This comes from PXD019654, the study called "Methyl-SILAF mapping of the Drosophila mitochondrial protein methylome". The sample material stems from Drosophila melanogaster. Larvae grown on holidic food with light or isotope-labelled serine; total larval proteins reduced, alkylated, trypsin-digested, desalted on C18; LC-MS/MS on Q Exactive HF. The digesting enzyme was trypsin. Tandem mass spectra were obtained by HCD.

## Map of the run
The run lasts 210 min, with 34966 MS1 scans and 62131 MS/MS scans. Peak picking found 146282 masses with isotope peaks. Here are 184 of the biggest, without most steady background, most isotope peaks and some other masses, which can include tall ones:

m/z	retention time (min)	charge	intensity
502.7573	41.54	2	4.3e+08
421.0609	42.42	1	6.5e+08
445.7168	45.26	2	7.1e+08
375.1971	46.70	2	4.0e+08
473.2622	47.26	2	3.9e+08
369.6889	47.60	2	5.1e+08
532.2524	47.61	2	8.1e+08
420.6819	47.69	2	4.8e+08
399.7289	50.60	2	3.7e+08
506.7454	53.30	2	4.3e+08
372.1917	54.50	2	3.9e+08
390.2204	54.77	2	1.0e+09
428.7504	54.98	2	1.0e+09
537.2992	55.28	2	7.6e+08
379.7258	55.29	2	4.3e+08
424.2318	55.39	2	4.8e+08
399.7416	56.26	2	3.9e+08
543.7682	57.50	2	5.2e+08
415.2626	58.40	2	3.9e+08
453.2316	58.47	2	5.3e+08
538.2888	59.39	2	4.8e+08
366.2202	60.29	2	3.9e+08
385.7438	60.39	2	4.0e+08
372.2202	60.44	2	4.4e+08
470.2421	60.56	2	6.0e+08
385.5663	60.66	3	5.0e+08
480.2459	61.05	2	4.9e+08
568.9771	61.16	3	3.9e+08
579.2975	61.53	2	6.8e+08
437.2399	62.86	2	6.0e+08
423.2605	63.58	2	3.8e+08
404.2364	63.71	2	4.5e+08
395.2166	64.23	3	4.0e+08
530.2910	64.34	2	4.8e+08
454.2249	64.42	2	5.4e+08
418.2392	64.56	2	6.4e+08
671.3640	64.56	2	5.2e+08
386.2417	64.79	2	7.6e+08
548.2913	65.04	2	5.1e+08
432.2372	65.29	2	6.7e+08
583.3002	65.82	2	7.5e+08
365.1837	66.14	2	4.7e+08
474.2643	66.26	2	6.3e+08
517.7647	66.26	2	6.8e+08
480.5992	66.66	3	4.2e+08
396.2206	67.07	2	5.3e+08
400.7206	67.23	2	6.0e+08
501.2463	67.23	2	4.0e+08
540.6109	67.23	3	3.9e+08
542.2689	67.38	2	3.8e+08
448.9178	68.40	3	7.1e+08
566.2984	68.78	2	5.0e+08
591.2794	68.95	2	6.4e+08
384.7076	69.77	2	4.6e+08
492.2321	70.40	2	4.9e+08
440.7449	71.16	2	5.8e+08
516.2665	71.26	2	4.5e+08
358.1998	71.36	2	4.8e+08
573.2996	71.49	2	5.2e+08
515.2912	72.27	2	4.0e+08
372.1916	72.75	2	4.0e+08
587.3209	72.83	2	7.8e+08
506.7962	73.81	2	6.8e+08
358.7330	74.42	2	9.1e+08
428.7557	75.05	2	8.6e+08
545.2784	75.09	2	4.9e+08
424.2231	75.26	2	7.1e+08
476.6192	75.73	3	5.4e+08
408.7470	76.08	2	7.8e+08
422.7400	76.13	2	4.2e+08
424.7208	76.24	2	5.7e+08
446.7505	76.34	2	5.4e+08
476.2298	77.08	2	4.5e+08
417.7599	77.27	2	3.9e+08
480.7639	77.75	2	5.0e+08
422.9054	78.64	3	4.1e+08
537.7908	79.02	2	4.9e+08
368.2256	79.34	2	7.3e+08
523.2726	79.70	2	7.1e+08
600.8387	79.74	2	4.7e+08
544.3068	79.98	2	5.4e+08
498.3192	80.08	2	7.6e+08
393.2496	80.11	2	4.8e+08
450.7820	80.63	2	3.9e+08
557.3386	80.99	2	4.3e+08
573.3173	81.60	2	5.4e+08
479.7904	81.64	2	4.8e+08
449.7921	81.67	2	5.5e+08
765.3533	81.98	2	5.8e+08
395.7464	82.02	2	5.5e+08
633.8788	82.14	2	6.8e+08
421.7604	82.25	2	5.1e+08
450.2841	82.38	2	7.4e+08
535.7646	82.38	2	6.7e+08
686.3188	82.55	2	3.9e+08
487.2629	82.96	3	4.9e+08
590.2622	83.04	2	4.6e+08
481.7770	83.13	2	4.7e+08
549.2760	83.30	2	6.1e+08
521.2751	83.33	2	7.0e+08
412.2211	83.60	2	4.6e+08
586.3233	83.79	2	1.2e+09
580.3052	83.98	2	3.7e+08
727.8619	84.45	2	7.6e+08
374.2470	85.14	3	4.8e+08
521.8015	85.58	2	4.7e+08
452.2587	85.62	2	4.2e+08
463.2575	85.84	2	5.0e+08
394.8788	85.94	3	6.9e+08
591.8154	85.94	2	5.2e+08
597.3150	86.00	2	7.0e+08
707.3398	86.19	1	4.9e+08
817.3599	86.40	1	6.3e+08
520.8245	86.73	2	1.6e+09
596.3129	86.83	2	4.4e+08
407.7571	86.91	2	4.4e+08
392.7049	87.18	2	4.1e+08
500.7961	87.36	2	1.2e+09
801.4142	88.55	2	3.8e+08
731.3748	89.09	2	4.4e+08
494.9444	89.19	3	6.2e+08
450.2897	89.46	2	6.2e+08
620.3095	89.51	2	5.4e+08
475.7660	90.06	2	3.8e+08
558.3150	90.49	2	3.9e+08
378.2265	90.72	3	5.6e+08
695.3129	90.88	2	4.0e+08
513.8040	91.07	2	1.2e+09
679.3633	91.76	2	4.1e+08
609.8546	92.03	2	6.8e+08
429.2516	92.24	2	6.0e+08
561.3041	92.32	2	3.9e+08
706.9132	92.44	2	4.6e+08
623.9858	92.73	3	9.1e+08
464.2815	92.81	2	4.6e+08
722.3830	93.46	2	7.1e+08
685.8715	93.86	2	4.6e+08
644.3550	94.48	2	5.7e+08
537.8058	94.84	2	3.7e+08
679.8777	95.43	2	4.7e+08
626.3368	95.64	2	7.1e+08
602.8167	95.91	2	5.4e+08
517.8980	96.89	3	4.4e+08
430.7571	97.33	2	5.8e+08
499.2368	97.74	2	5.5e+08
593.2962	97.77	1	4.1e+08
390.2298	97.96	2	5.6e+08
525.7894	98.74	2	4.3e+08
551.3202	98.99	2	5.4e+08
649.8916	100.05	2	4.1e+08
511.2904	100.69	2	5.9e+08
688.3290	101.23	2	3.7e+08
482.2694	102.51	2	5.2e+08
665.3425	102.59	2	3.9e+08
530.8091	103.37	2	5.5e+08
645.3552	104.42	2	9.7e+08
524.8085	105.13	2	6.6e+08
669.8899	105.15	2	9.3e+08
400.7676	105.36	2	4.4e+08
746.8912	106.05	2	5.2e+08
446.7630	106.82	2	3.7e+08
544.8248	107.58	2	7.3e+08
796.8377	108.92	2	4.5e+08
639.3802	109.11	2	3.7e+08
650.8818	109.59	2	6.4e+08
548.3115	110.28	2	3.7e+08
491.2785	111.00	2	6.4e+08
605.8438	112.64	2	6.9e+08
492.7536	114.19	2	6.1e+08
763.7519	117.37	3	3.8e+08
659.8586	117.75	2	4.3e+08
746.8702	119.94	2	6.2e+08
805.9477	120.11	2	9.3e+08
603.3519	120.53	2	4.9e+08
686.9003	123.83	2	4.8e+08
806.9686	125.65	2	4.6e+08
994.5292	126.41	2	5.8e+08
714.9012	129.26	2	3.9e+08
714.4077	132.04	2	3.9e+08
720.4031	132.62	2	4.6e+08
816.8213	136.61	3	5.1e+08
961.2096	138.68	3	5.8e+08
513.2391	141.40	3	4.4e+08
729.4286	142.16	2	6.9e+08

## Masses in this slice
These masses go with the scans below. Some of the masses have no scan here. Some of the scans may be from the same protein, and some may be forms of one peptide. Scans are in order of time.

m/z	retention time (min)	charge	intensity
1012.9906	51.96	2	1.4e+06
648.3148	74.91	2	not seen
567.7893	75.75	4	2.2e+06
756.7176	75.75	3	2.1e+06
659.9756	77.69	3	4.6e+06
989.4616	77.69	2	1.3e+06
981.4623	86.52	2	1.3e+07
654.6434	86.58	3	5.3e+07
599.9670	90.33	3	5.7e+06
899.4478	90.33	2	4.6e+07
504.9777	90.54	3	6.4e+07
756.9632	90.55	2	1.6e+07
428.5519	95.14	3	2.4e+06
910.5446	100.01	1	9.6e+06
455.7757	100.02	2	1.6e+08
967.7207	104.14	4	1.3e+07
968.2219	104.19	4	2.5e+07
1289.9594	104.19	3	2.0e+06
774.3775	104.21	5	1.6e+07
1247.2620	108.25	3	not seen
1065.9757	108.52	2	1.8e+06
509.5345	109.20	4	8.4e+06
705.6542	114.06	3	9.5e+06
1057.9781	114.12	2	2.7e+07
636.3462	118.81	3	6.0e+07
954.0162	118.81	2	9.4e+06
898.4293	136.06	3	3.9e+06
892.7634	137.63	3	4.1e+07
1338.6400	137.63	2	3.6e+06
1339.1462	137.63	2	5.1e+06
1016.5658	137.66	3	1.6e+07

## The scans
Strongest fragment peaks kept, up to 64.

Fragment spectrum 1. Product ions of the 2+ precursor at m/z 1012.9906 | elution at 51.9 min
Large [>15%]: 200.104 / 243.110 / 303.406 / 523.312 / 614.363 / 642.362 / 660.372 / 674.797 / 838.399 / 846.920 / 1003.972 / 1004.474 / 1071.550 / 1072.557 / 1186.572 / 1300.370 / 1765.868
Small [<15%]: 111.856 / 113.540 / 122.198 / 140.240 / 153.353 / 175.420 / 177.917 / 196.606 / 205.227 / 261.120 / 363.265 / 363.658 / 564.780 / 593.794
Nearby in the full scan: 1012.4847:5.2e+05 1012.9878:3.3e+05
ID: RTHKHPAQDDLTYEAQN selected as M+1, 90%
Protein: Troponin C-akin-1 protein (Tina-1, Q9W0Y1)
Fragment ions:
* 660.372 = b5
* 1004.474 = p-17^2+ M+1
* 523.312 = b4
* 1072.557 = b9 M+1
* 1186.572 = b10
* 243.110 = y2-18
* 846.920 = b14^2+
* 642.362 = b5-18
* 1003.972 = p-17^2+
* 838.399 = y7
* 1071.550 = b9
* 261.120 = y2
* 593.794 = b10^2+

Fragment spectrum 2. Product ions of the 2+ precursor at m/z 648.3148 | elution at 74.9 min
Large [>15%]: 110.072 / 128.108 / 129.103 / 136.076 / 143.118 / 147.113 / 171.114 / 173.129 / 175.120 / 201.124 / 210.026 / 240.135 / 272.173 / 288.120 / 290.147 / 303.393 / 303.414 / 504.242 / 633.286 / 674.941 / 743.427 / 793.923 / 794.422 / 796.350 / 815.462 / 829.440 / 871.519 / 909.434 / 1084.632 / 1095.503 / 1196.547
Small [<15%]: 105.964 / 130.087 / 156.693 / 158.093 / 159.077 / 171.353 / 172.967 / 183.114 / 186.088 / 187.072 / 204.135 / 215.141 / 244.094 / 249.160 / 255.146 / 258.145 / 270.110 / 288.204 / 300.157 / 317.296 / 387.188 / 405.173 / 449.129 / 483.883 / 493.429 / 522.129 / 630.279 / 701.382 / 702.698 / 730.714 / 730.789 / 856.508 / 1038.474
ID: VTGEIYEVDDR, 99%
Protein: Troponin C-akin-1 protein (Tina-1, Q9W0Y1)
Fragment ions:
* 796.350 = y6
* 1095.503 = y9
* 175.120 = y1
* 173.129 = a2
* 909.434 = y7
* 290.147 = y2
* 201.124 = b2
* 240.135 = b3-18
* 288.120 = TGE internal
* 633.286 = y5
* 1196.547 = y10
* 504.242 = y4
* 136.076 = imm Y
* 1038.474 = y8
* 300.157 = GEI internal
* 405.173 = y3
* 270.110 = TGE-18 internal
* 183.114 = b2-18
* 387.188 = b4
* 258.145 = b3
* 158.093 = y1-17

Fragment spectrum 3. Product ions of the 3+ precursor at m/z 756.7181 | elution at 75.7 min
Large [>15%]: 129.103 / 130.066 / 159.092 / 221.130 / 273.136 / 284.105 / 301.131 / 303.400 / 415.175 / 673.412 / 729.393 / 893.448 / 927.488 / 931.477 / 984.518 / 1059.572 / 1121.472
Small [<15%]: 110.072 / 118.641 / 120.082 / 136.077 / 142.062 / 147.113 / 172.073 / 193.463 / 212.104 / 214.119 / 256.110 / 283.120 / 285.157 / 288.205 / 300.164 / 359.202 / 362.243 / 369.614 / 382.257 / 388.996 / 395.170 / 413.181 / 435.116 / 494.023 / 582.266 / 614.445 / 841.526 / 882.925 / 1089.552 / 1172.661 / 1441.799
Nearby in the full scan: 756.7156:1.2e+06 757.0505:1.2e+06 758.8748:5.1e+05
ID: NWNPNSNPATIKPDVEESKK, 90%
Protein: Thioredoxin-dependent peroxide reductase, mitochondrial (Prx3, Q9VEJ0)
Fragment ions:
* 301.131 = b2
* 273.136 = a2
* 129.103 = y1-18
* 284.105 = b2-17
* 931.477 = y8
* 927.488 = y17^2+
* 159.092 = imm W
* 415.175 = b3
* 984.518 = y18^2+
* 1059.572 = y9
* 147.113 = y1
* 283.120 = b2-18
* 1441.799 = y13
* 1172.661 = y10
* 413.181 = NPNS internal
* 362.243 = y3
* 212.104 = NP internal

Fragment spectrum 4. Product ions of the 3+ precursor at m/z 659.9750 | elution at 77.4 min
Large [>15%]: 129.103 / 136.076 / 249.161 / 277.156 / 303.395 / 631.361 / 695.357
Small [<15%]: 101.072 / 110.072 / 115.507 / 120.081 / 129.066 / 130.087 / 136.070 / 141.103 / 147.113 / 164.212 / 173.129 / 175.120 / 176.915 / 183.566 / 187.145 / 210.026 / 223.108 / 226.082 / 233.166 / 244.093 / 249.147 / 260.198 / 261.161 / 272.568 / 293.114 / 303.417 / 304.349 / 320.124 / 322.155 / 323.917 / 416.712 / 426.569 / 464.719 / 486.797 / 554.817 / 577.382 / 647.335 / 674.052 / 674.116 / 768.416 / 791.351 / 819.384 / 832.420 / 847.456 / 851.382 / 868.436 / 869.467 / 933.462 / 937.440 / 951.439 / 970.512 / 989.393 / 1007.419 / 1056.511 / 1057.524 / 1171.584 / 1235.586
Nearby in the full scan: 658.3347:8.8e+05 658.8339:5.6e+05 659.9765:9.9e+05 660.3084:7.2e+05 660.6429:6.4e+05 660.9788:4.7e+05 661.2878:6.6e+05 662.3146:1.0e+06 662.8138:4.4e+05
ID: YLSSYENSTTHPYIM(ox)R, 90%
Protein: Troponin C-akin-1 protein (Tina-1, Q9W0Y1)
Fragment ions:
* 136.076 = imm Y
* 249.161 = a2
* 695.357 = y5
* 277.156 = b2
* 631.361 = y5-64
* 819.384 = y14-64^2+
* 175.120 = y1
* 832.420 = y6
* 110.072 = imm H
* 851.382 = y14^2+
* 1171.584 = y10-64
* 768.416 = y6-64
* 933.462 = y7
* 970.512 = y8-64
* 293.114 = YE internal
* 869.467 = y7-64
* 1235.586 = y10
* 244.093 = EN internal
* 226.082 = EN-18 internal
* 322.155 = y2
* 416.712 = y6^2+

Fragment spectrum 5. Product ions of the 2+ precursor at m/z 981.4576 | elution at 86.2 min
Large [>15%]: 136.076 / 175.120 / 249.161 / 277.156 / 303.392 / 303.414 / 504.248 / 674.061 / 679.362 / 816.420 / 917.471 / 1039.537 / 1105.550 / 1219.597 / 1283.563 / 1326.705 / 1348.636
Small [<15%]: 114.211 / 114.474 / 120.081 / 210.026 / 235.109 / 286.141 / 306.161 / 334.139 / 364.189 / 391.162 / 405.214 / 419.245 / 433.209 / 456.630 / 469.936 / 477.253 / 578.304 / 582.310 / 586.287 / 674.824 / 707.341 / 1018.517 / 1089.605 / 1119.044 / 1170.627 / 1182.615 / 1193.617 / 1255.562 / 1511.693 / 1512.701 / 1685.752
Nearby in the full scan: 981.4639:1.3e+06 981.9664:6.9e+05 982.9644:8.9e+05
Compared with scan 4, this peptide measures about 16.00 Da lighter. Recurring here: that scan's b2 and y1. Shifted by that mass: that scan's y2 to 306.161, y5 to 679.362, y6 to 816.420, y7 to 917.471, y10 to 1219.597.
ID: YLSSYENSTTHPYIMR, 99%
Protein: Troponin C-akin-1 protein (Tina-1, Q9W0Y1)
Fragment ions:
* 679.362 = y5
* 1219.597 = y10
* 136.076 = imm Y
* 1348.636 = y11
* 249.161 = a2
* 816.420 = y6
* 1105.550 = y9
* 277.156 = b2
* 917.471 = y7
* 175.120 = y1
* 1283.563 = b11
* 1018.517 = y8
* 433.209 = b4-18
* 364.189 = b3
* 306.161 = y2
* 419.245 = y3
* 1512.701 = y12 M+1
* 1511.693 = y12
* 582.310 = y4
* 1255.562 = a11
* 1685.752 = y14
* 674.824 = y11^2+

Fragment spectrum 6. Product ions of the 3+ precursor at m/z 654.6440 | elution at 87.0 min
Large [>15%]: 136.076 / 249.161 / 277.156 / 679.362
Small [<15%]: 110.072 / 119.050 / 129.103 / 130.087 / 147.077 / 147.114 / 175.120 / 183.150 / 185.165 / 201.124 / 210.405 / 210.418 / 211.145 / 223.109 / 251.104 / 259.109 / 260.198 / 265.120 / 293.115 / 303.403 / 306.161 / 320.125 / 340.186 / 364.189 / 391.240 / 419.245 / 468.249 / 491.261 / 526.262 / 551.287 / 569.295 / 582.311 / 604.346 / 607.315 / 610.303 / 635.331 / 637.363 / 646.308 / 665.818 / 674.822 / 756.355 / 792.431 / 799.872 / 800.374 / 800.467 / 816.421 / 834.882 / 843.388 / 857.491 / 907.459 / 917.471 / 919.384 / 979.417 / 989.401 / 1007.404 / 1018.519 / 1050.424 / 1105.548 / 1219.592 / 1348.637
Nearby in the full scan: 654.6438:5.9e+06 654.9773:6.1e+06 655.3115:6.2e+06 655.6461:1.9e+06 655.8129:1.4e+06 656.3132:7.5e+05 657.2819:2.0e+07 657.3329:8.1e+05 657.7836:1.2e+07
Same neutral mass as scan 5, in a different charge state. Shared peaks include scan 5's y5, y6, y7, y8, y9, y10, y11 and y11^2+.
ID: YLSSYENSTTHPYIMR, 99%
Protein: Troponin C-akin-1 protein (Tina-1, Q9W0Y1)
Fragment ions:
* 136.076 = imm Y
* 249.161 = a2
* 679.362 = y5
* 277.156 = b2
* 816.421 = y6
* 843.388 = y14^2+
* 1219.592 = y10
* 917.471 = y7
* 175.120 = y1
* 1105.548 = y9
* 1018.519 = y8
* 306.161 = y2
* 110.072 = imm H
* 756.355 = y12^2+
* 293.115 = YE internal
* 610.303 = y10^2+
* 223.109 = SY-28 internal
* 674.822 = y11^2+
* 800.374 = y13^2+ M+1
* 1348.637 = y11
* 582.311 = y4
* 340.186 = y5^2+
* 834.882 = y14-17^2+
* 265.120 = YE-28 internal
* 665.818 = y11-18^2+
* 799.872 = y13^2+
* 419.245 = y3
* 201.124 = LS internal
* 364.189 = b3
* 251.104 = SY internal

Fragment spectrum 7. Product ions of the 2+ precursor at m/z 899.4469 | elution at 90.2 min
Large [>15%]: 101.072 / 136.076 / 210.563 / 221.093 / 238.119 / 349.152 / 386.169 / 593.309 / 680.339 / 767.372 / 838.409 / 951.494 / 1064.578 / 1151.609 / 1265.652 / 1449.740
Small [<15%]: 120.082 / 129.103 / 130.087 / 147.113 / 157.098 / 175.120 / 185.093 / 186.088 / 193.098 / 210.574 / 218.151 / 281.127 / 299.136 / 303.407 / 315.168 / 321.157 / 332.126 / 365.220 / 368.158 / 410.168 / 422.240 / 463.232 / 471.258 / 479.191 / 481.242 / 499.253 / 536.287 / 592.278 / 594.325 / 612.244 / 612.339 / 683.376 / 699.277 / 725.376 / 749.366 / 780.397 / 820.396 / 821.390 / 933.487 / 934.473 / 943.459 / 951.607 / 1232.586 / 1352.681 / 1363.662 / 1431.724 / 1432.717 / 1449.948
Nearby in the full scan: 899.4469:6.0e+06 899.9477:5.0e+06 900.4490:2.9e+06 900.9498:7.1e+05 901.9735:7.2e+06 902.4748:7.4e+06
ID: YGQPSNSILASSGNGFAK, 99%
Protein: Troponin C-akin-1 protein (Tina-1, Q9W0Y1)
Fragment ions:
* 951.494 = y10
* 838.409 = y9
* 1449.740 = y15
* 767.372 = y8
* 101.072 = imm Q
* 136.076 = imm Y
* 349.152 = b3
* 1151.609 = y12
* 1064.578 = y11
* 680.339 = y7
* 221.093 = b2
* 386.169 = PSNS internal
* 1265.652 = y13
* 593.309 = y6
* 299.136 = PSN internal
* 1352.681 = y14
* 499.253 = PSNSI internal
* 725.376 = y15^2+
* 321.157 = a3
* 422.240 = y4
* 129.103 = y1-18
* 147.113 = y1
* 218.151 = y2
* 1432.717 = y15-17
* 281.127 = PSN-18 internal
* 612.339 = PSNSIL internal
* 780.397 = y16-18^2+
* 536.287 = y5
* 185.093 = PS internal
* 186.088 = GQ internal
* 193.098 = a2
* 157.098 = PS-28 internal
* 934.473 = y10-17
* 821.390 = y9-17
* 332.126 = b3-17
* 933.487 = y10-18
* 120.082 = imm F
* 365.220 = y3
* 820.396 = y9-18
* 315.168 = NSI internal
* 943.459 = b9-17
* 749.366 = y8-18
* 130.087 = y1-17
* 1431.724 = y15-18

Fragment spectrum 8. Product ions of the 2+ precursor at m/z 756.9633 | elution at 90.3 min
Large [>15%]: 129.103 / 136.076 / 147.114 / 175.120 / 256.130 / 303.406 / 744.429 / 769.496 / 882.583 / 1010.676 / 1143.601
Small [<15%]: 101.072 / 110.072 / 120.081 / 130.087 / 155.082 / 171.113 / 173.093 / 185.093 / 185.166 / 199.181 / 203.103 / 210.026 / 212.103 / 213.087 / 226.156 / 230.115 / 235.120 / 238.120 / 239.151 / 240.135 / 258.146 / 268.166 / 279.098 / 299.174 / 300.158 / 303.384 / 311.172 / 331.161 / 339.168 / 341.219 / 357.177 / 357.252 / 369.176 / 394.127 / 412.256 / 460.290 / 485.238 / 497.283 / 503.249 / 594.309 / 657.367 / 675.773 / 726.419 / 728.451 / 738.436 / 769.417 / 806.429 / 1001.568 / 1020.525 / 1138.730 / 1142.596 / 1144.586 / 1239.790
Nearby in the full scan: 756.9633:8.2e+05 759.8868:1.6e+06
ID: ATTTQKLPLVIATR, 99%
Protein: Troponin C-akin-1 protein (Tina-1, Q9W0Y1)
Fragment ions:
* 769.496 = y7
* 882.583 = y8
* 1010.676 = y9
* 744.429 = b7
* 175.120 = y1
* 256.130 = b3-18
* 1138.730 = y10
* 230.115 = TQ internal
* 357.177 = b4-18
* 726.419 = b7-18
* 155.082 = b2-18
* 212.103 = TQ-18 internal
* 485.238 = b5-18
* 101.072 = imm Q
* 173.093 = b2
* 503.249 = b5
* 185.093 = TT-18 internal
* 1239.790 = y11
* 331.161 = TTQ internal
* 460.290 = y4
* 203.103 = TT internal

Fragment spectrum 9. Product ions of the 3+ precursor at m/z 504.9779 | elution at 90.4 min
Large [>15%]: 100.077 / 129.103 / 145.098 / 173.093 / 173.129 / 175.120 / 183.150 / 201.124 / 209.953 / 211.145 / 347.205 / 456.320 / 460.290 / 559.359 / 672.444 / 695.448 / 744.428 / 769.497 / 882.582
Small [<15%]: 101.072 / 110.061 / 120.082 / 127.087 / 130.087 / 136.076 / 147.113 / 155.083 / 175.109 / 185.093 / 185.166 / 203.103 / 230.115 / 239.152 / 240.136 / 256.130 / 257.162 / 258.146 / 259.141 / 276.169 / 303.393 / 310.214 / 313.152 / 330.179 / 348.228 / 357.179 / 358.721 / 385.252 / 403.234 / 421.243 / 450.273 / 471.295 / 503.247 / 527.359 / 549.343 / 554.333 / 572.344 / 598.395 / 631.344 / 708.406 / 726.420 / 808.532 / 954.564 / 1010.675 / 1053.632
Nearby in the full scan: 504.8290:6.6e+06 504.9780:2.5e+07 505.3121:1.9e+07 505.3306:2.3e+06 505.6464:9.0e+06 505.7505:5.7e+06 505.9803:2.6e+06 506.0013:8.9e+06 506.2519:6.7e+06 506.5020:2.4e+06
The same neutral mass as scan 8, at another charge and at about the same time. Recurring here: scan 8's b2, b5, b7, y1, y4, y7, y8 and y9.
ID: ATTTQKLPLVIATR, 99%
Protein: Troponin C-akin-1 protein (Tina-1, Q9W0Y1)
Fragment ions:
* 460.290 = y4
* 769.497 = y7
* 559.359 = y5
* 347.205 = y3
* 744.428 = b7
* 672.444 = y6
* 183.150 = LP-28 internal
* 173.093 = b2
* 145.098 = a2
* 175.120 = y1
* 882.582 = y8
* 211.145 = LP internal
* 954.564 = b9
* 310.214 = PLV internal
* 185.093 = TT-18 internal
* 385.252 = y7^2+
* 1010.675 = y9
* 101.072 = imm Q
* 230.115 = TQ internal
* 256.130 = b3-18
* 276.169 = y2
* 330.179 = y3-17
* 726.420 = b7-18
* 259.141 = y2-17
* 471.295 = TQKL internal
* 257.162 = QK internal
* 631.344 = b6
* 421.243 = b8^2+
* 175.109 = TT-28 internal
* 503.247 = b5
* 155.083 = b2-18
* 1053.632 = b10
* 203.103 = TT internal
* 357.179 = b4-18

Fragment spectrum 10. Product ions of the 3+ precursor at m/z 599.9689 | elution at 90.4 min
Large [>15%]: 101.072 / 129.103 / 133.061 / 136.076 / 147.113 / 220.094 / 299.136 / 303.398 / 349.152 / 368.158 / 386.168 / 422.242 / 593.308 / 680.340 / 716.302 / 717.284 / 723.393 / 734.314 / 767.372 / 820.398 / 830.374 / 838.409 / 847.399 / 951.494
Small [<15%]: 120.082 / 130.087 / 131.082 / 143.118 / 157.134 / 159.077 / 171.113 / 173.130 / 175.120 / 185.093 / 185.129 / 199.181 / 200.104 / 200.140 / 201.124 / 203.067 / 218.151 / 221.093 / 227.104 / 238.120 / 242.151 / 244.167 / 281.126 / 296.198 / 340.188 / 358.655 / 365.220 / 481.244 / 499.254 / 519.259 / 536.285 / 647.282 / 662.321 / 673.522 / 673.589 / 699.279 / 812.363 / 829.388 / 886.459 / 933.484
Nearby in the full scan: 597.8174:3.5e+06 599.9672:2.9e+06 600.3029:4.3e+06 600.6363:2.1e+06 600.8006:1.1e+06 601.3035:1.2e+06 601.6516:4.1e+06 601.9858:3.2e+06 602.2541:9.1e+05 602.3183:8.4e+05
The same neutral mass as scan 7, in a different charge state and at about the same time. The peaks in common include that scan's y3, y4, y5, y6, y7, y8, y9 and y10.
ID: YGQPSNSILASSGNGFAK, 99%
Protein: Troponin C-akin-1 protein (Tina-1, Q9W0Y1)
Fragment ions:
* 767.372 = y8
* 838.409 = y9
* 136.076 = imm Y
* 680.340 = y7
* 951.494 = y10
* 593.308 = y6
* 101.072 = imm Q
* 734.314 = b7
* 129.103 = y1-18
* 847.399 = b8
* 386.168 = PSNS internal
* 147.113 = y1
* 716.302 = b7-18
* 299.136 = PSN internal
* 349.152 = b3
* 422.242 = y4
* 820.398 = y9-18
* 830.374 = b8-17
* 717.284 = b7-17
* 185.129 = LA internal
* 157.134 = LA-28 internal
* 120.082 = imm F
* 218.151 = y2
* 221.093 = b2
* 829.388 = b8-18
* 281.126 = PSN-18 internal
* 130.087 = y1-17
* 536.285 = y5
* 201.124 = y2-17
* 365.220 = y3
* 933.484 = y10-18
* 200.140 = y2-18
* 185.093 = PS internal
* 499.254 = PSNSI internal
* 519.259 = y5-17
* 131.082 = AS-28 internal
* 647.282 = b6
* 159.077 = AS internal

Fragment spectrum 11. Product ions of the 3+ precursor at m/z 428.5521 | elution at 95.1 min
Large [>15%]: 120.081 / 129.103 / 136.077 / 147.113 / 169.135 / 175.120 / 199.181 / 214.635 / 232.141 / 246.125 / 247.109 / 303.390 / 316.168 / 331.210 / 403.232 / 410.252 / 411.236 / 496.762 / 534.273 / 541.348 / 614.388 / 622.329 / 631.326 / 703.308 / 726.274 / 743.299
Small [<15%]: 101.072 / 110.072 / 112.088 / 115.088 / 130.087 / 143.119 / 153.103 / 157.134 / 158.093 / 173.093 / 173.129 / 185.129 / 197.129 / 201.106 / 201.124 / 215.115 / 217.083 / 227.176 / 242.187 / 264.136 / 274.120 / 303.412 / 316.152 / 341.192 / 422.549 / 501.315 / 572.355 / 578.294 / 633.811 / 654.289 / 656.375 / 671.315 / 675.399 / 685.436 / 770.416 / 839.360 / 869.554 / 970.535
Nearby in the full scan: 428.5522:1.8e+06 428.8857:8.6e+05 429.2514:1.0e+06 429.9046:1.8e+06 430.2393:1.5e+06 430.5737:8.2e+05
ID: no peptide assigned

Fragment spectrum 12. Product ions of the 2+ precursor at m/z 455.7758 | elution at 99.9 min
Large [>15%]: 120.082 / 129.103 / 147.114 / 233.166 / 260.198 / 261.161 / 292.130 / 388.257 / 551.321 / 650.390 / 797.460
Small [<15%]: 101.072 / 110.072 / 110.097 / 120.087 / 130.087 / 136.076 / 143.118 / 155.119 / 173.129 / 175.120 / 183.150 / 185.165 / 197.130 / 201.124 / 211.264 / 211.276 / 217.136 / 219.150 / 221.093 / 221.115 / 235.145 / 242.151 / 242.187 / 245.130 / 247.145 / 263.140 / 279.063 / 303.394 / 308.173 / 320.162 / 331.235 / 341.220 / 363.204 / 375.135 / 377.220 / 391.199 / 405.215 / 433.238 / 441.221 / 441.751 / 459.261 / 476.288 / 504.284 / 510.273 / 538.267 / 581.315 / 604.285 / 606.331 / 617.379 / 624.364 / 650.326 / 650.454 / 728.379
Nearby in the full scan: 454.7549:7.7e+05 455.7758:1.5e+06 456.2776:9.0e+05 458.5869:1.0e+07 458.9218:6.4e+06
ID: LFVYGALK, 99%
Protein: Troponin C-akin-1 protein (Tina-1, Q9W0Y1)
Fragment ions:
* 120.082 = imm F
* 650.390 = y6
* 233.166 = a2
* 551.321 = y5
* 797.460 = y7
* 261.161 = b2
* 129.103 = y1-18
* 388.257 = y4
* 260.198 = y2
* 292.130 = YGA internal
* 147.114 = y1
* 391.199 = VYGA internal
* 136.076 = imm Y
* 320.162 = VYG internal
* 219.150 = FV-28 internal
* 405.215 = YGAL internal
* 130.087 = y1-17
* 331.235 = y3
* 235.145 = VY-28 internal
* 263.140 = VY internal
* 221.093 = YG internal
* 247.145 = FV internal
* 242.187 = y2-18
* 242.151 = GAL internal

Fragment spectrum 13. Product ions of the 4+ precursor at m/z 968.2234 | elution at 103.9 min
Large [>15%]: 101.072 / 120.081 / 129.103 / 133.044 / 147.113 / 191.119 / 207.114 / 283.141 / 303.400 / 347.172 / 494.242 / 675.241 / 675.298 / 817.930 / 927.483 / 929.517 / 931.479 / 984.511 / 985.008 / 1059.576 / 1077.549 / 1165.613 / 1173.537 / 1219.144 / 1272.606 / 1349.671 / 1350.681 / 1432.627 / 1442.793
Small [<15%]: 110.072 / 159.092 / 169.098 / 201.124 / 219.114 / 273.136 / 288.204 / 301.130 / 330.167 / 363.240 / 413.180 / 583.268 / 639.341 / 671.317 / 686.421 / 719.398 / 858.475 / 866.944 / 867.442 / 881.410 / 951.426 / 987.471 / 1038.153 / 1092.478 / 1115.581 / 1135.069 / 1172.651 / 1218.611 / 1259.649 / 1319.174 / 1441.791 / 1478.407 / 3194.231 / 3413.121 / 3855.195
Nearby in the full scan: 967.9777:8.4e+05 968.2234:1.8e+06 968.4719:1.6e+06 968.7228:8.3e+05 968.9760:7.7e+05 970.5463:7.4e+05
ID: AFQFVEQHGEVC(cam)PANWNPNSNPATIKPDVEESKK selected as M+2, 85%; alternatively something else, 15%
Protein: Thioredoxin-dependent peroxide reductase, mitochondrial (Prx3, Q9VEJ0)
Fragment ions:
* 927.483 = y17^2+
* 1272.606 = b11
* 931.479 = y8
* 129.103 = y1-18
* 283.141 = PAN internal
* 347.172 = b3
* 120.081 = imm F
* 1432.627 = b12
* 985.008 = y18^2+ M+1
* 147.113 = y1
* 1059.576 = y9
* 494.242 = b4
* 1173.537 = b10
* 133.044 = imm C(cam)
* 101.072 = imm Q
* 984.511 = y18^2+
* 1442.793 = y13 M+1
* 1077.549 = y19^2+
* 191.119 = a2
* 413.180 = NPNS internal
* 219.114 = b2
* 987.471 = b8
* 719.398 = y6
* 1172.651 = y10
* 1218.611 = y22^2+
* 1441.791 = y13
* 583.268 = PANWN internal
* 159.092 = imm W
* 110.072 = imm H

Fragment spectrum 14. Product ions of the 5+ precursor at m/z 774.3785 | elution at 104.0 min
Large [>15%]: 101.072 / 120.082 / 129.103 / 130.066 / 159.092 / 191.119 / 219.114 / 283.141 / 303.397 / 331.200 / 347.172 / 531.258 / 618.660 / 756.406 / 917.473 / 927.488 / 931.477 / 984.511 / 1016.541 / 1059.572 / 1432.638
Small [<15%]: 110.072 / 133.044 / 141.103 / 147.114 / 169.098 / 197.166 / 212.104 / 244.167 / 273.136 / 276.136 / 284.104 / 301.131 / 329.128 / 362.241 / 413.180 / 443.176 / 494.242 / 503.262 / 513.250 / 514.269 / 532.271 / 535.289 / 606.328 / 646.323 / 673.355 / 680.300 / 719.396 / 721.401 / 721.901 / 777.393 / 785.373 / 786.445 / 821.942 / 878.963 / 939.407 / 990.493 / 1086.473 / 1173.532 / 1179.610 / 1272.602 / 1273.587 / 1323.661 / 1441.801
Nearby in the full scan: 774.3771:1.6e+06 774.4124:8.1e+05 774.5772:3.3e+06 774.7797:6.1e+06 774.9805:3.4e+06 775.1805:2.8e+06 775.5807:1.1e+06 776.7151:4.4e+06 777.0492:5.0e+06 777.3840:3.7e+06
Against scan 3, this peptide measures about 1599.72 Da heavier. The peaks in common include scan 3's y1, y3, y8, y9, y13, y17^2+ and y18^2+.
ID: AFQFVEQHGEVC(cam)PANWNPNSNPATIKPDVEESKK, 90%
Protein: Thioredoxin-dependent peroxide reductase, mitochondrial (Prx3, Q9VEJ0)
Fragment ions:
* 927.488 = y17^2+
* 191.119 = a2
* 159.092 = imm W
* 120.082 = imm F
* 931.477 = y8
* 129.103 = y1-18
* 283.141 = PAN internal
* 219.114 = b2
* 101.072 = imm Q
* 347.172 = b3
* 984.511 = y18^2+
* 618.660 = y17^3+
* 1059.572 = y9
* 1432.638 = b12
* 276.136 = FQ internal
* 301.131 = NW internal
* 821.942 = y15^2+
* 413.180 = NPNS internal
* 1272.602 = b11
* 1441.801 = y13
* 721.901 = y13^2+ M+1
* 133.044 = imm C(cam)
* 721.401 = y13^2+
* 169.098 = PA internal
* 212.104 = NP internal
* 1173.532 = b10
* 147.114 = y1
* 494.242 = b4
* 443.176 = C(cam)PAN internal
* 719.396 = y6
* 878.963 = y16^2+
* 362.241 = y3
* 329.128 = C(cam)PA internal
* 273.136 = NW-28 internal
* 110.072 = imm H
* 141.103 = PA-28 internal

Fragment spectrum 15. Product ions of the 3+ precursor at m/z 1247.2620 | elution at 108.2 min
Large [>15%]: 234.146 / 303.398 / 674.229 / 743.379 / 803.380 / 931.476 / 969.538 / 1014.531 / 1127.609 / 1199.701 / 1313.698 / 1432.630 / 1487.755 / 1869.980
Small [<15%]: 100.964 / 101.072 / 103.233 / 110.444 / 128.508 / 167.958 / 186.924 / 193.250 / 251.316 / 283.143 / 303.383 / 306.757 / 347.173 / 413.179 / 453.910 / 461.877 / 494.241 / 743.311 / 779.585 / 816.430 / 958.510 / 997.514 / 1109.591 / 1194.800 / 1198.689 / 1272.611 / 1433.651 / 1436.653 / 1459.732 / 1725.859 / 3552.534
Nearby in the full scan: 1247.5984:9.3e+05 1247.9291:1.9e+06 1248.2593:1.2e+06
Against scan 14, the neutral mass is about 128.09 Da lighter. Recurring here: that scan's b3, b4, b11 and b12. Shifted by that mass: that scan's y3 to 234.146 (y2 here), y8 to 803.380 (y7 here), y9 to 931.476 (y8 here), y13 to 1313.698 (y12 here).
ID: AFQFVEQHGEVC(cam)PANWNPNSNPATIKPDVEESK, 90%
Protein: Thioredoxin-dependent peroxide reductase, mitochondrial (Prx3, Q9VEJ0)
Fragment ions:
* 803.380 = y7
* 931.476 = y8
* 1313.698 = y12
* 1432.630 = b12
* 234.146 = y2
* 1272.611 = b11
* 101.072 = imm Q
* 494.241 = b4
* 1725.859 = y16
* 413.179 = NPNS internal
* 347.173 = b3
* 283.143 = PAN internal

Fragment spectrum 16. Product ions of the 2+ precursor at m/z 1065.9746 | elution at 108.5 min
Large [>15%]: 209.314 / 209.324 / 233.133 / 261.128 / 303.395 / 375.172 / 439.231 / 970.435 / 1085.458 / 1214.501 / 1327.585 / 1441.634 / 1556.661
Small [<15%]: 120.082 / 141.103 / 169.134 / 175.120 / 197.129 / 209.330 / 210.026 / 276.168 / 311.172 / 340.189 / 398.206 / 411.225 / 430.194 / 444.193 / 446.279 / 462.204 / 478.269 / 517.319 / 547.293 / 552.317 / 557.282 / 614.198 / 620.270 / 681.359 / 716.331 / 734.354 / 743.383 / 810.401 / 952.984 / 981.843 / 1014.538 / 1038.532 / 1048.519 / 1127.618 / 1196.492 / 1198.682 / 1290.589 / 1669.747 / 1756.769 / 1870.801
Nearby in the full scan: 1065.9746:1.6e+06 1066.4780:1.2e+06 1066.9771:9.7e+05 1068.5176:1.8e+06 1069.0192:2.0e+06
ID: M(ox)LNSLDNLEDC(cam)EEIYTR, 99%
Protein: Troponin C-akin-1 protein (Tina-1, Q9W0Y1)
Fragment ions:
* 1214.501 = y9
* 261.128 = b2
* 439.231 = y3
* 1085.458 = y8
* 233.133 = a2
* 1556.661 = y12
* 1441.634 = y11
* 970.435 = y7
* 375.172 = b3
* 1327.585 = y10
* 276.168 = y2
* 552.317 = y4
* 681.359 = y5
* 462.204 = b4
* 175.120 = y1
* 1756.769 = y14
* 1196.492 = y9-18
* 197.129 = b2-64
* 444.193 = b4-18
* 1669.747 = y13
* 311.172 = b3-64
* 398.206 = b4-64
* 810.401 = y6
* 430.194 = NSLD internal
* 557.282 = b5-18

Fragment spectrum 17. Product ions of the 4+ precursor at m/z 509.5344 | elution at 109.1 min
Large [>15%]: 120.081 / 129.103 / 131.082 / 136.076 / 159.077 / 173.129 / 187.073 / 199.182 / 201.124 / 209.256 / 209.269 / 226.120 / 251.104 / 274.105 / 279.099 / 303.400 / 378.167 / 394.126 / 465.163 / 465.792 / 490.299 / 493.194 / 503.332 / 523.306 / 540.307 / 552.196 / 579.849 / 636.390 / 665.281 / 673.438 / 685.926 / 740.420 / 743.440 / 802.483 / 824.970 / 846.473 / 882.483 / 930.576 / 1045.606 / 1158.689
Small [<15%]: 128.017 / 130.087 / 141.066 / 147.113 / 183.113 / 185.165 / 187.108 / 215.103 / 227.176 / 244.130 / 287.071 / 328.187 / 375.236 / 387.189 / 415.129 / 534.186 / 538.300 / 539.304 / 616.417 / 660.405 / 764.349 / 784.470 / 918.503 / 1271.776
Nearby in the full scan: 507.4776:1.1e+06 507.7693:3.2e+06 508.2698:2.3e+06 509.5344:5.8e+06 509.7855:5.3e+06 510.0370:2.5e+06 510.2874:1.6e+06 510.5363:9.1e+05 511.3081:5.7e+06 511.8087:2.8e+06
ID: unassigned

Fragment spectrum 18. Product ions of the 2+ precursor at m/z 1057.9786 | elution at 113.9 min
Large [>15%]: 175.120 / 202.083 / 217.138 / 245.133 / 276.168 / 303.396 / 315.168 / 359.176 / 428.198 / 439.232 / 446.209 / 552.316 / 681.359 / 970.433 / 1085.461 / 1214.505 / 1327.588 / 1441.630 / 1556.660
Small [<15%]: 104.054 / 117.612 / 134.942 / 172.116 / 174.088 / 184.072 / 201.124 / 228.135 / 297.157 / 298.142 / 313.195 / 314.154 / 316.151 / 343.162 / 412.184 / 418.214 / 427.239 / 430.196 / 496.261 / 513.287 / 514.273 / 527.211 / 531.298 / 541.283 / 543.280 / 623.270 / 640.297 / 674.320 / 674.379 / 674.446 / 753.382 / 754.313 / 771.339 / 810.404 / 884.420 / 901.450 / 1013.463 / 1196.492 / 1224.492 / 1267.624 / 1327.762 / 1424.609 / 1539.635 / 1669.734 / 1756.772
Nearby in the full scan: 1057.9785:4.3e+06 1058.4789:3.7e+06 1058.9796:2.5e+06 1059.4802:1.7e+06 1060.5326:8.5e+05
Relative to scan 16, the neutral mass is about 15.99 Da lighter. Shared peaks include scan 16's y7, y8, y9, y10, y11, y12, y13 and y14. Moved by the same mass: that scan's b2 to 245.133, b3 to 359.176, b4 to 446.209.
ID: MLNSLDNLEDC(cam)EEIYTR, 99%
Protein: Troponin C-akin-1 protein (Tina-1, Q9W0Y1)
Fragment ions:
* 1214.505 = y9
* 439.232 = y3
* 1085.461 = y8
* 1556.660 = y12
* 217.138 = a2
* 1327.588 = y10
* 970.433 = y7
* 1441.630 = y11
* 245.133 = b2
* 552.316 = y4
* 359.176 = b3
* 175.120 = y1
* 428.198 = b4-18
* 681.359 = y5
* 446.209 = b4
* 276.168 = y2
* 202.083 = NS internal
* 315.168 = LNS internal
* 1669.734 = y13
* 297.157 = LNS-18 internal
* 1196.492 = y9-18
* 810.404 = y6
* 104.054 = imm M
* 1756.772 = y14
* 771.339 = b7-17
* 430.196 = NSLD internal
* 228.135 = LN internal
* 674.320 = b6
* 1539.635 = y12-17
* 1424.609 = y11-17
* 901.450 = b8
* 541.283 = b5-18
* 201.124 = SL internal
* 343.162 = LDN internal
* 884.420 = b8-17
* 298.142 = SLD-18 internal
* 184.072 = NS-18 internal
* 418.214 = a4
* 316.151 = SLD internal
* 174.088 = NS-28 internal
* 1013.463 = b9-17

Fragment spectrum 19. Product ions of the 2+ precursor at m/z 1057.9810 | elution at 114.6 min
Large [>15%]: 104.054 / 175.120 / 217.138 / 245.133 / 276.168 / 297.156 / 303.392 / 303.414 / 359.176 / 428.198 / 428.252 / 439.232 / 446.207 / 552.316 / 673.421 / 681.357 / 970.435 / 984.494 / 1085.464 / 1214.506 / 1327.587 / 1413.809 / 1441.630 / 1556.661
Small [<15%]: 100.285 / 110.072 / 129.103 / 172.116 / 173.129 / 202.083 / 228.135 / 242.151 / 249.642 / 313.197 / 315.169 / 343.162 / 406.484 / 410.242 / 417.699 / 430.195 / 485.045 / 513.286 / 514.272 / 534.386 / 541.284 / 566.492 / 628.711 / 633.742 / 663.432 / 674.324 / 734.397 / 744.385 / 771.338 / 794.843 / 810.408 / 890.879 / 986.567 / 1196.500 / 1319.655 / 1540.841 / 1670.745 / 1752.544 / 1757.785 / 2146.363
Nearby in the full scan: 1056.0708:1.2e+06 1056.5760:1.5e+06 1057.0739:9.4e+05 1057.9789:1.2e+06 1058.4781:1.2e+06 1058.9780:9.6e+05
The same precursor as scan 18. Recurring here: scan 18's y5, y6, y7, y8, y9, y10, y11 and y12.
ID: MLNSLDNLEDC(cam)EEIYTR, 99%
Protein: Troponin C-akin-1 protein (Tina-1, Q9W0Y1)
Fragment ions:
* 1214.506 = y9
* 439.232 = y3
* 1085.464 = y8
* 217.138 = a2
* 1556.661 = y12
* 970.435 = y7
* 428.198 = b4-18
* 1327.587 = y10
* 245.133 = b2
* 552.316 = y4
* 276.168 = y2
* 175.120 = y1
* 428.252 = LNSL internal
* 1441.630 = y11
* 681.357 = y5
* 359.176 = b3
* 104.054 = imm M
* 297.156 = LNS-18 internal
* 446.207 = b4
* 228.135 = LN internal
* 315.169 = LNS internal
* 771.338 = b7-17
* 202.083 = NS internal
* 1196.500 = y9-18
* 810.408 = y6
* 343.162 = LDN internal
* 541.284 = b5-18
* 430.195 = NSLD internal
* 674.324 = b6

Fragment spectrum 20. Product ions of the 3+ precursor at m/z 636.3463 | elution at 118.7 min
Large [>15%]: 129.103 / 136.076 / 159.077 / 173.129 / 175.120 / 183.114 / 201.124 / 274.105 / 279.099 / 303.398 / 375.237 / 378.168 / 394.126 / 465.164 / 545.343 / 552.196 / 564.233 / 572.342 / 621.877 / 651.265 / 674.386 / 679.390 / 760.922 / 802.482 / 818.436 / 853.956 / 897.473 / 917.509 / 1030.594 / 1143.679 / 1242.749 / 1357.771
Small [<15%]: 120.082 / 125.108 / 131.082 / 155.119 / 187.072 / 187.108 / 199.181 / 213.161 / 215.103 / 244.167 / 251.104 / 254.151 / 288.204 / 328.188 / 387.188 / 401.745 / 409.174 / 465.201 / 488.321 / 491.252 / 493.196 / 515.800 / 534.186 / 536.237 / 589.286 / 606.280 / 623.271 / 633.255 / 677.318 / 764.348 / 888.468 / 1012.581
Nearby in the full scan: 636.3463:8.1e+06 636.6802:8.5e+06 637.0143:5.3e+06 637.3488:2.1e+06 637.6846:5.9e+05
ID: ISADYDVLLDKEGISLR, 99%
Protein: Thioredoxin-dependent peroxide reductase, mitochondrial (Prx3, Q9VEJ0)
Fragment ions:
* 917.509 = y8
* 1030.594 = y9
* 1143.679 = y10
* 897.473 = y16^2+
* 173.129 = a2
* 802.482 = y7
* 201.124 = b2
* 545.343 = y5
* 853.956 = y15^2+
* 674.386 = y6
* 274.105 = SAD internal
* 394.126 = DYD internal
* 183.114 = b2-18
* 279.099 = DY internal
* 760.922 = y13^2+
* 465.164 = ADYD internal
* 375.237 = y3
* 818.436 = y14^2+
* 136.076 = imm Y
* 175.120 = y1
* 1242.749 = y11
* 1357.771 = y12
* 572.342 = y10^2+
* 159.077 = SA internal
* 621.877 = y11^2+
* 378.168 = YDV internal
* 679.390 = y12^2+
* 251.104 = DY-28 internal
* 131.082 = SA-28 internal
* 493.196 = DYDV internal
* 254.151 = b3-18
* 328.188 = DVL internal
* 215.103 = DV internal
* 764.348 = b7
* 187.072 = AD internal
* 515.800 = y9^2+
* 213.161 = VL internal
* 888.468 = y16-18^2+
* 491.252 = YDVL internal
* 1012.581 = y9-18
* 387.188 = b4
* 488.321 = y4
* 401.745 = y7^2+
* 187.108 = DV-28 internal
* 244.167 = a3
* 288.204 = y2

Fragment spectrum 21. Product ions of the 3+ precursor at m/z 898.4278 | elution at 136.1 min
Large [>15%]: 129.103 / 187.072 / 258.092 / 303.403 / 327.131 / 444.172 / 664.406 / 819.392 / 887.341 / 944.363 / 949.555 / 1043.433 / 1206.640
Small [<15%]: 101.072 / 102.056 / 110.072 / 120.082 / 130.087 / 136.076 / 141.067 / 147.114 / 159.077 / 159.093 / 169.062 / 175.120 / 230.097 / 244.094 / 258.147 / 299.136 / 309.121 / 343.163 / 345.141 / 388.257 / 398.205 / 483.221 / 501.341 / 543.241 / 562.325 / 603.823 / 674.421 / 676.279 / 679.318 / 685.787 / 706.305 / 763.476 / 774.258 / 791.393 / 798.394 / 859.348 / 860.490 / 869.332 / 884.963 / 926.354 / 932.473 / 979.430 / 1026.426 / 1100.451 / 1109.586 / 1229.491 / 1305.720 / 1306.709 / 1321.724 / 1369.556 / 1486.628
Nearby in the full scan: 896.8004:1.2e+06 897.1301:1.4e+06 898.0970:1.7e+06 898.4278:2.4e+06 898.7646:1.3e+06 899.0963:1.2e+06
ID: EMHDM(ox)NIGVGEGTVPC(cam)WVYLLQK selected as M+1, 60%; alternatively EM(ox)HDMNIGVGEGTVPC(cam)WVYLLQK selected as M+1, 40%
Same sequence; the site is what is uncertain.
Protein: Troponin C-akin-1 protein (Tina-1, Q9W0Y1)
Fragment ions for the leading candidate:
* 1206.640 = y9
* 1043.433 = b9
* 887.341 = b7
* 129.103 = y1-18
* 819.392 = PC(cam)WVYL internal
* 187.072 = GE internal
* 664.406 = y5
* 944.363 = b8
* 258.092 = PC(cam) internal
* 444.172 = b7^2+
* 949.555 = y7
* 603.823 = y9^2+
* 774.258 = b6
* 543.241 = VPC(cam)W internal
* 1369.556 = b13-18
* 706.305 = PC(cam)WVY internal
* 147.114 = y1
* 501.341 = y4
* 869.332 = b7-18
* 388.257 = y3
* 1109.586 = y8
* 102.056 = a1
* 159.077 = GT internal
* 230.097 = PC(cam)-28 internal
* 859.348 = a7
* 244.094 = GEG internal
* 763.476 = y6
* 130.087 = y1-17
* 110.072 = imm H
* 136.076 = imm Y
* 979.430 = b9-64
* 926.354 = b8-18
* 345.141 = GEGT internal
* 101.072 = imm Q
* 1229.491 = b11
* 1486.628 = b14
* 258.147 = y2-17
* 141.067 = GT-18 internal
* 1100.451 = b10
* 343.163 = GVGE internal
* 169.062 = GE-18 internal
* 159.093 = imm W

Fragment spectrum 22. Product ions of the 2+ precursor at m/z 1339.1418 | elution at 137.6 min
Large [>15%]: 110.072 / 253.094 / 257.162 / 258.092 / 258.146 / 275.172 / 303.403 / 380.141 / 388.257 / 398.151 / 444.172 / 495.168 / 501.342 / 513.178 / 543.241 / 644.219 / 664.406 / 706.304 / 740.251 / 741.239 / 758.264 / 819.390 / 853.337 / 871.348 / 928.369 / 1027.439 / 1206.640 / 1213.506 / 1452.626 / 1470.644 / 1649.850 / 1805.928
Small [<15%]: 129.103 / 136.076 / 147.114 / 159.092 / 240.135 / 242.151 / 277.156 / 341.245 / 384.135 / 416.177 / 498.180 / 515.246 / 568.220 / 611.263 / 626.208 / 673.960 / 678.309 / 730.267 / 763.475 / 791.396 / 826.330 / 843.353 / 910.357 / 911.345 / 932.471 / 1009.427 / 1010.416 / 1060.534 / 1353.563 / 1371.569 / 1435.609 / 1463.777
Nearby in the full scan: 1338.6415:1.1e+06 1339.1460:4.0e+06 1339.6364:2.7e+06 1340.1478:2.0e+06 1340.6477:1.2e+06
ID: EMHDMNIGVGEGTVPC(cam)WVYLLQK selected as M+1, 99%
Protein: Troponin C-akin-1 protein (Tina-1, Q9W0Y1)
Fragment ions:
* 1206.640 = y9
* 871.348 = b7
* 758.264 = b6
* 664.406 = y5
* 513.178 = b4
* 501.342 = y4
* 1027.439 = b9
* 543.241 = VPC(cam)W internal
* 495.168 = b4-18
* 644.219 = b5
* 1470.644 = b14
* 388.257 = y3
* 819.390 = PC(cam)WVYL internal
* 740.251 = b6-18
* 258.146 = y2-17
* 398.151 = b3
* 444.172 = PC(cam)W internal
* 110.072 = imm H
* 853.337 = b7-18
* 928.369 = b8
* 1649.850 = y14
* 253.094 = HD internal
* 275.172 = y2
* 706.304 = PC(cam)WVY internal
* 1805.928 = y16
* 258.092 = PC(cam) internal
* 1213.506 = b11
* 1452.626 = b14-18
* 380.141 = b3-18
* 741.239 = b6-17
* 257.162 = y2-18
* 843.353 = a7
* 1463.777 = y12
* 242.151 = LQ internal
* 763.475 = y6
* 1010.416 = b9-17
* 129.103 = y1-18
* 910.357 = b8-18
* 498.180 = HDMN internal
* 626.208 = b5-18
* 911.345 = b8-17
* 1353.563 = b13-18
* 277.156 = YL internal
* 730.267 = a6
* 1009.427 = b9-18
* 147.114 = y1
* 384.135 = MHD internal
* 136.076 = imm Y
* 159.092 = imm W
* 1371.569 = b13

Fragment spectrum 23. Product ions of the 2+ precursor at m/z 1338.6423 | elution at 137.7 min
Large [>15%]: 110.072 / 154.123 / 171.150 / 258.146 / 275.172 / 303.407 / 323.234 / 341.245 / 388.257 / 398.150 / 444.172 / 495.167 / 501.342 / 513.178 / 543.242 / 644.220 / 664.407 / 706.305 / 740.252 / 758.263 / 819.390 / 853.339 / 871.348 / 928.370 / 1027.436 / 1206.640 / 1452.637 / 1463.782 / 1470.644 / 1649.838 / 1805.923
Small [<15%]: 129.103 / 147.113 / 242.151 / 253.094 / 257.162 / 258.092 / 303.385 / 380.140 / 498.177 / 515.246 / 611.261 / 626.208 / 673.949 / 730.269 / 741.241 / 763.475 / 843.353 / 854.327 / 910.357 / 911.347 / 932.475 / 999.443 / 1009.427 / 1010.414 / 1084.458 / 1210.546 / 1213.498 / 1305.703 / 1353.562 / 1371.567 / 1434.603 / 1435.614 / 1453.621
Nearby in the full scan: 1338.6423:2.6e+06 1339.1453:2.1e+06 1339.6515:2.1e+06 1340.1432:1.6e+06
ID: EMHDMNIGVGEGTVPC(cam)WVYLLQK, 99%
Protein: Troponin C-akin-1 protein (Tina-1, Q9W0Y1)
Fragment ions:
* 1206.640 = y9
* 758.263 = b6
* 871.348 = b7
* 664.407 = y5
* 513.178 = b4
* 1027.436 = b9
* 1470.644 = b14
* 388.257 = y3
* 1649.838 = y14
* 543.242 = VPC(cam)W internal
* 928.370 = b8
* 819.390 = PC(cam)WVYL internal
* 495.167 = b4-18
* 740.252 = b6-18
* 501.342 = y4
* 644.220 = b5
* 1452.637 = b14-18
* 853.339 = b7-18
* 444.172 = PC(cam)W internal
* 1805.923 = y16
* 398.150 = b3
* 258.146 = y2-17
* 706.305 = PC(cam)WVY internal
* 110.072 = imm H
* 1463.782 = y12
* 275.172 = y2
* 257.162 = y2-18
* 1213.498 = b11
* 1453.621 = b14-17
* 253.094 = HD internal
* 258.092 = PC(cam) internal
* 910.357 = b8-18
* 843.353 = a7
* 129.103 = y1-18
* 1010.414 = b9-17
* 854.327 = b7-17
* 626.208 = b5-18
* 911.347 = b8-17
* 999.443 = a9
* 380.140 = b3-18
* 1009.427 = b9-18
* 242.151 = LQ internal
* 1305.703 = y10
* 741.241 = b6-17
* 1084.458 = b10
* 763.475 = y6
* 1353.562 = b13-18
* 730.269 = a6
* 147.113 = y1
* 1371.567 = b13
* 498.177 = HDMN internal

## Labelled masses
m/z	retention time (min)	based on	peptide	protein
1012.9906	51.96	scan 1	RTHKHPAQDDLTYEAQN selected as M+1	Tina-1
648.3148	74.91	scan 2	VTGEIYEVDDR	Tina-1
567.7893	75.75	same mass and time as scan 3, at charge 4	NWNPNSNPATIKPDVEESKK	Prx3
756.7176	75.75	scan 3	NWNPNSNPATIKPDVEESKK	Prx3
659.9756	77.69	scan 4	YLSSYENSTTHPYIM(ox)R	Tina-1
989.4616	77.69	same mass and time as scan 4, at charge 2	YLSSYENSTTHPYIM(ox)R	Tina-1
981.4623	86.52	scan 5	YLSSYENSTTHPYIMR	Tina-1
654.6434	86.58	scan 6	YLSSYENSTTHPYIMR	Tina-1
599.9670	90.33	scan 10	YGQPSNSILASSGNGFAK	Tina-1
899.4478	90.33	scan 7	YGQPSNSILASSGNGFAK	Tina-1
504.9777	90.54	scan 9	ATTTQKLPLVIATR	Tina-1
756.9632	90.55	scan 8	ATTTQKLPLVIATR	Tina-1
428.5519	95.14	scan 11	unknown	-
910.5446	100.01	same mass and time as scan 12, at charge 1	LFVYGALK	Tina-1
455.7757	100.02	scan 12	LFVYGALK	Tina-1
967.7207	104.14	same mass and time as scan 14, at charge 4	AFQFVEQHGEVC(cam)PANWNPNSNPATIKPDVEESKK	Prx3
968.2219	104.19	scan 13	AFQFVEQHGEVC(cam)PANWNPNSNPATIKPDVEESKK selected as M+2	Prx3
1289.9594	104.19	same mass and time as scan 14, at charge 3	AFQFVEQHGEVC(cam)PANWNPNSNPATIKPDVEESKK	Prx3
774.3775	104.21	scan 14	AFQFVEQHGEVC(cam)PANWNPNSNPATIKPDVEESKK	Prx3
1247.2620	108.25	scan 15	AFQFVEQHGEVC(cam)PANWNPNSNPATIKPDVEESK	Prx3
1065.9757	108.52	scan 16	M(ox)LNSLDNLEDC(cam)EEIYTR	Tina-1
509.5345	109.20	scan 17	unknown	-
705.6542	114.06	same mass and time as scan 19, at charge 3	MLNSLDNLEDC(cam)EEIYTR	Tina-1
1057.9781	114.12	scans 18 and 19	MLNSLDNLEDC(cam)EEIYTR	Tina-1
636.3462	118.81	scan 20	ISADYDVLLDKEGISLR	Prx3
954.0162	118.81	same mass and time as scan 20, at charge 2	ISADYDVLLDKEGISLR	Prx3
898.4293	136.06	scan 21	EMHDM(ox)NIGVGEGTVPC(cam)WVYLLQK selected as M+1 (site uncertain)	Tina-1
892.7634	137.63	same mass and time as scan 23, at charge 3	EMHDMNIGVGEGTVPC(cam)WVYLLQK	Tina-1
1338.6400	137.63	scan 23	EMHDMNIGVGEGTVPC(cam)WVYLLQK	Tina-1
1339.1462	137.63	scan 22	EMHDMNIGVGEGTVPC(cam)WVYLLQK selected as M+1	Tina-1
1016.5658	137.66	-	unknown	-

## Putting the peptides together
- Scans 1, 2, 4, 5, 6, 7, 8, 9, 10, 12, 16, 18, 19, 21, 22 and 23: 8 peptides of Troponin C-akin-1 protein (Tina-1, Q9W0Y1). These scans cover residues 14-39, 44-57, 73-123, 133-148 and 151-167 of its 167 residues.
- Scans 3, 13, 14, 15 and 20: 4 peptides of Thioredoxin-dependent peroxide reductase, mitochondrial (Prx3, Q9VEJ0). These scans cover residues 145-161 and 195-228 of its 234 residues.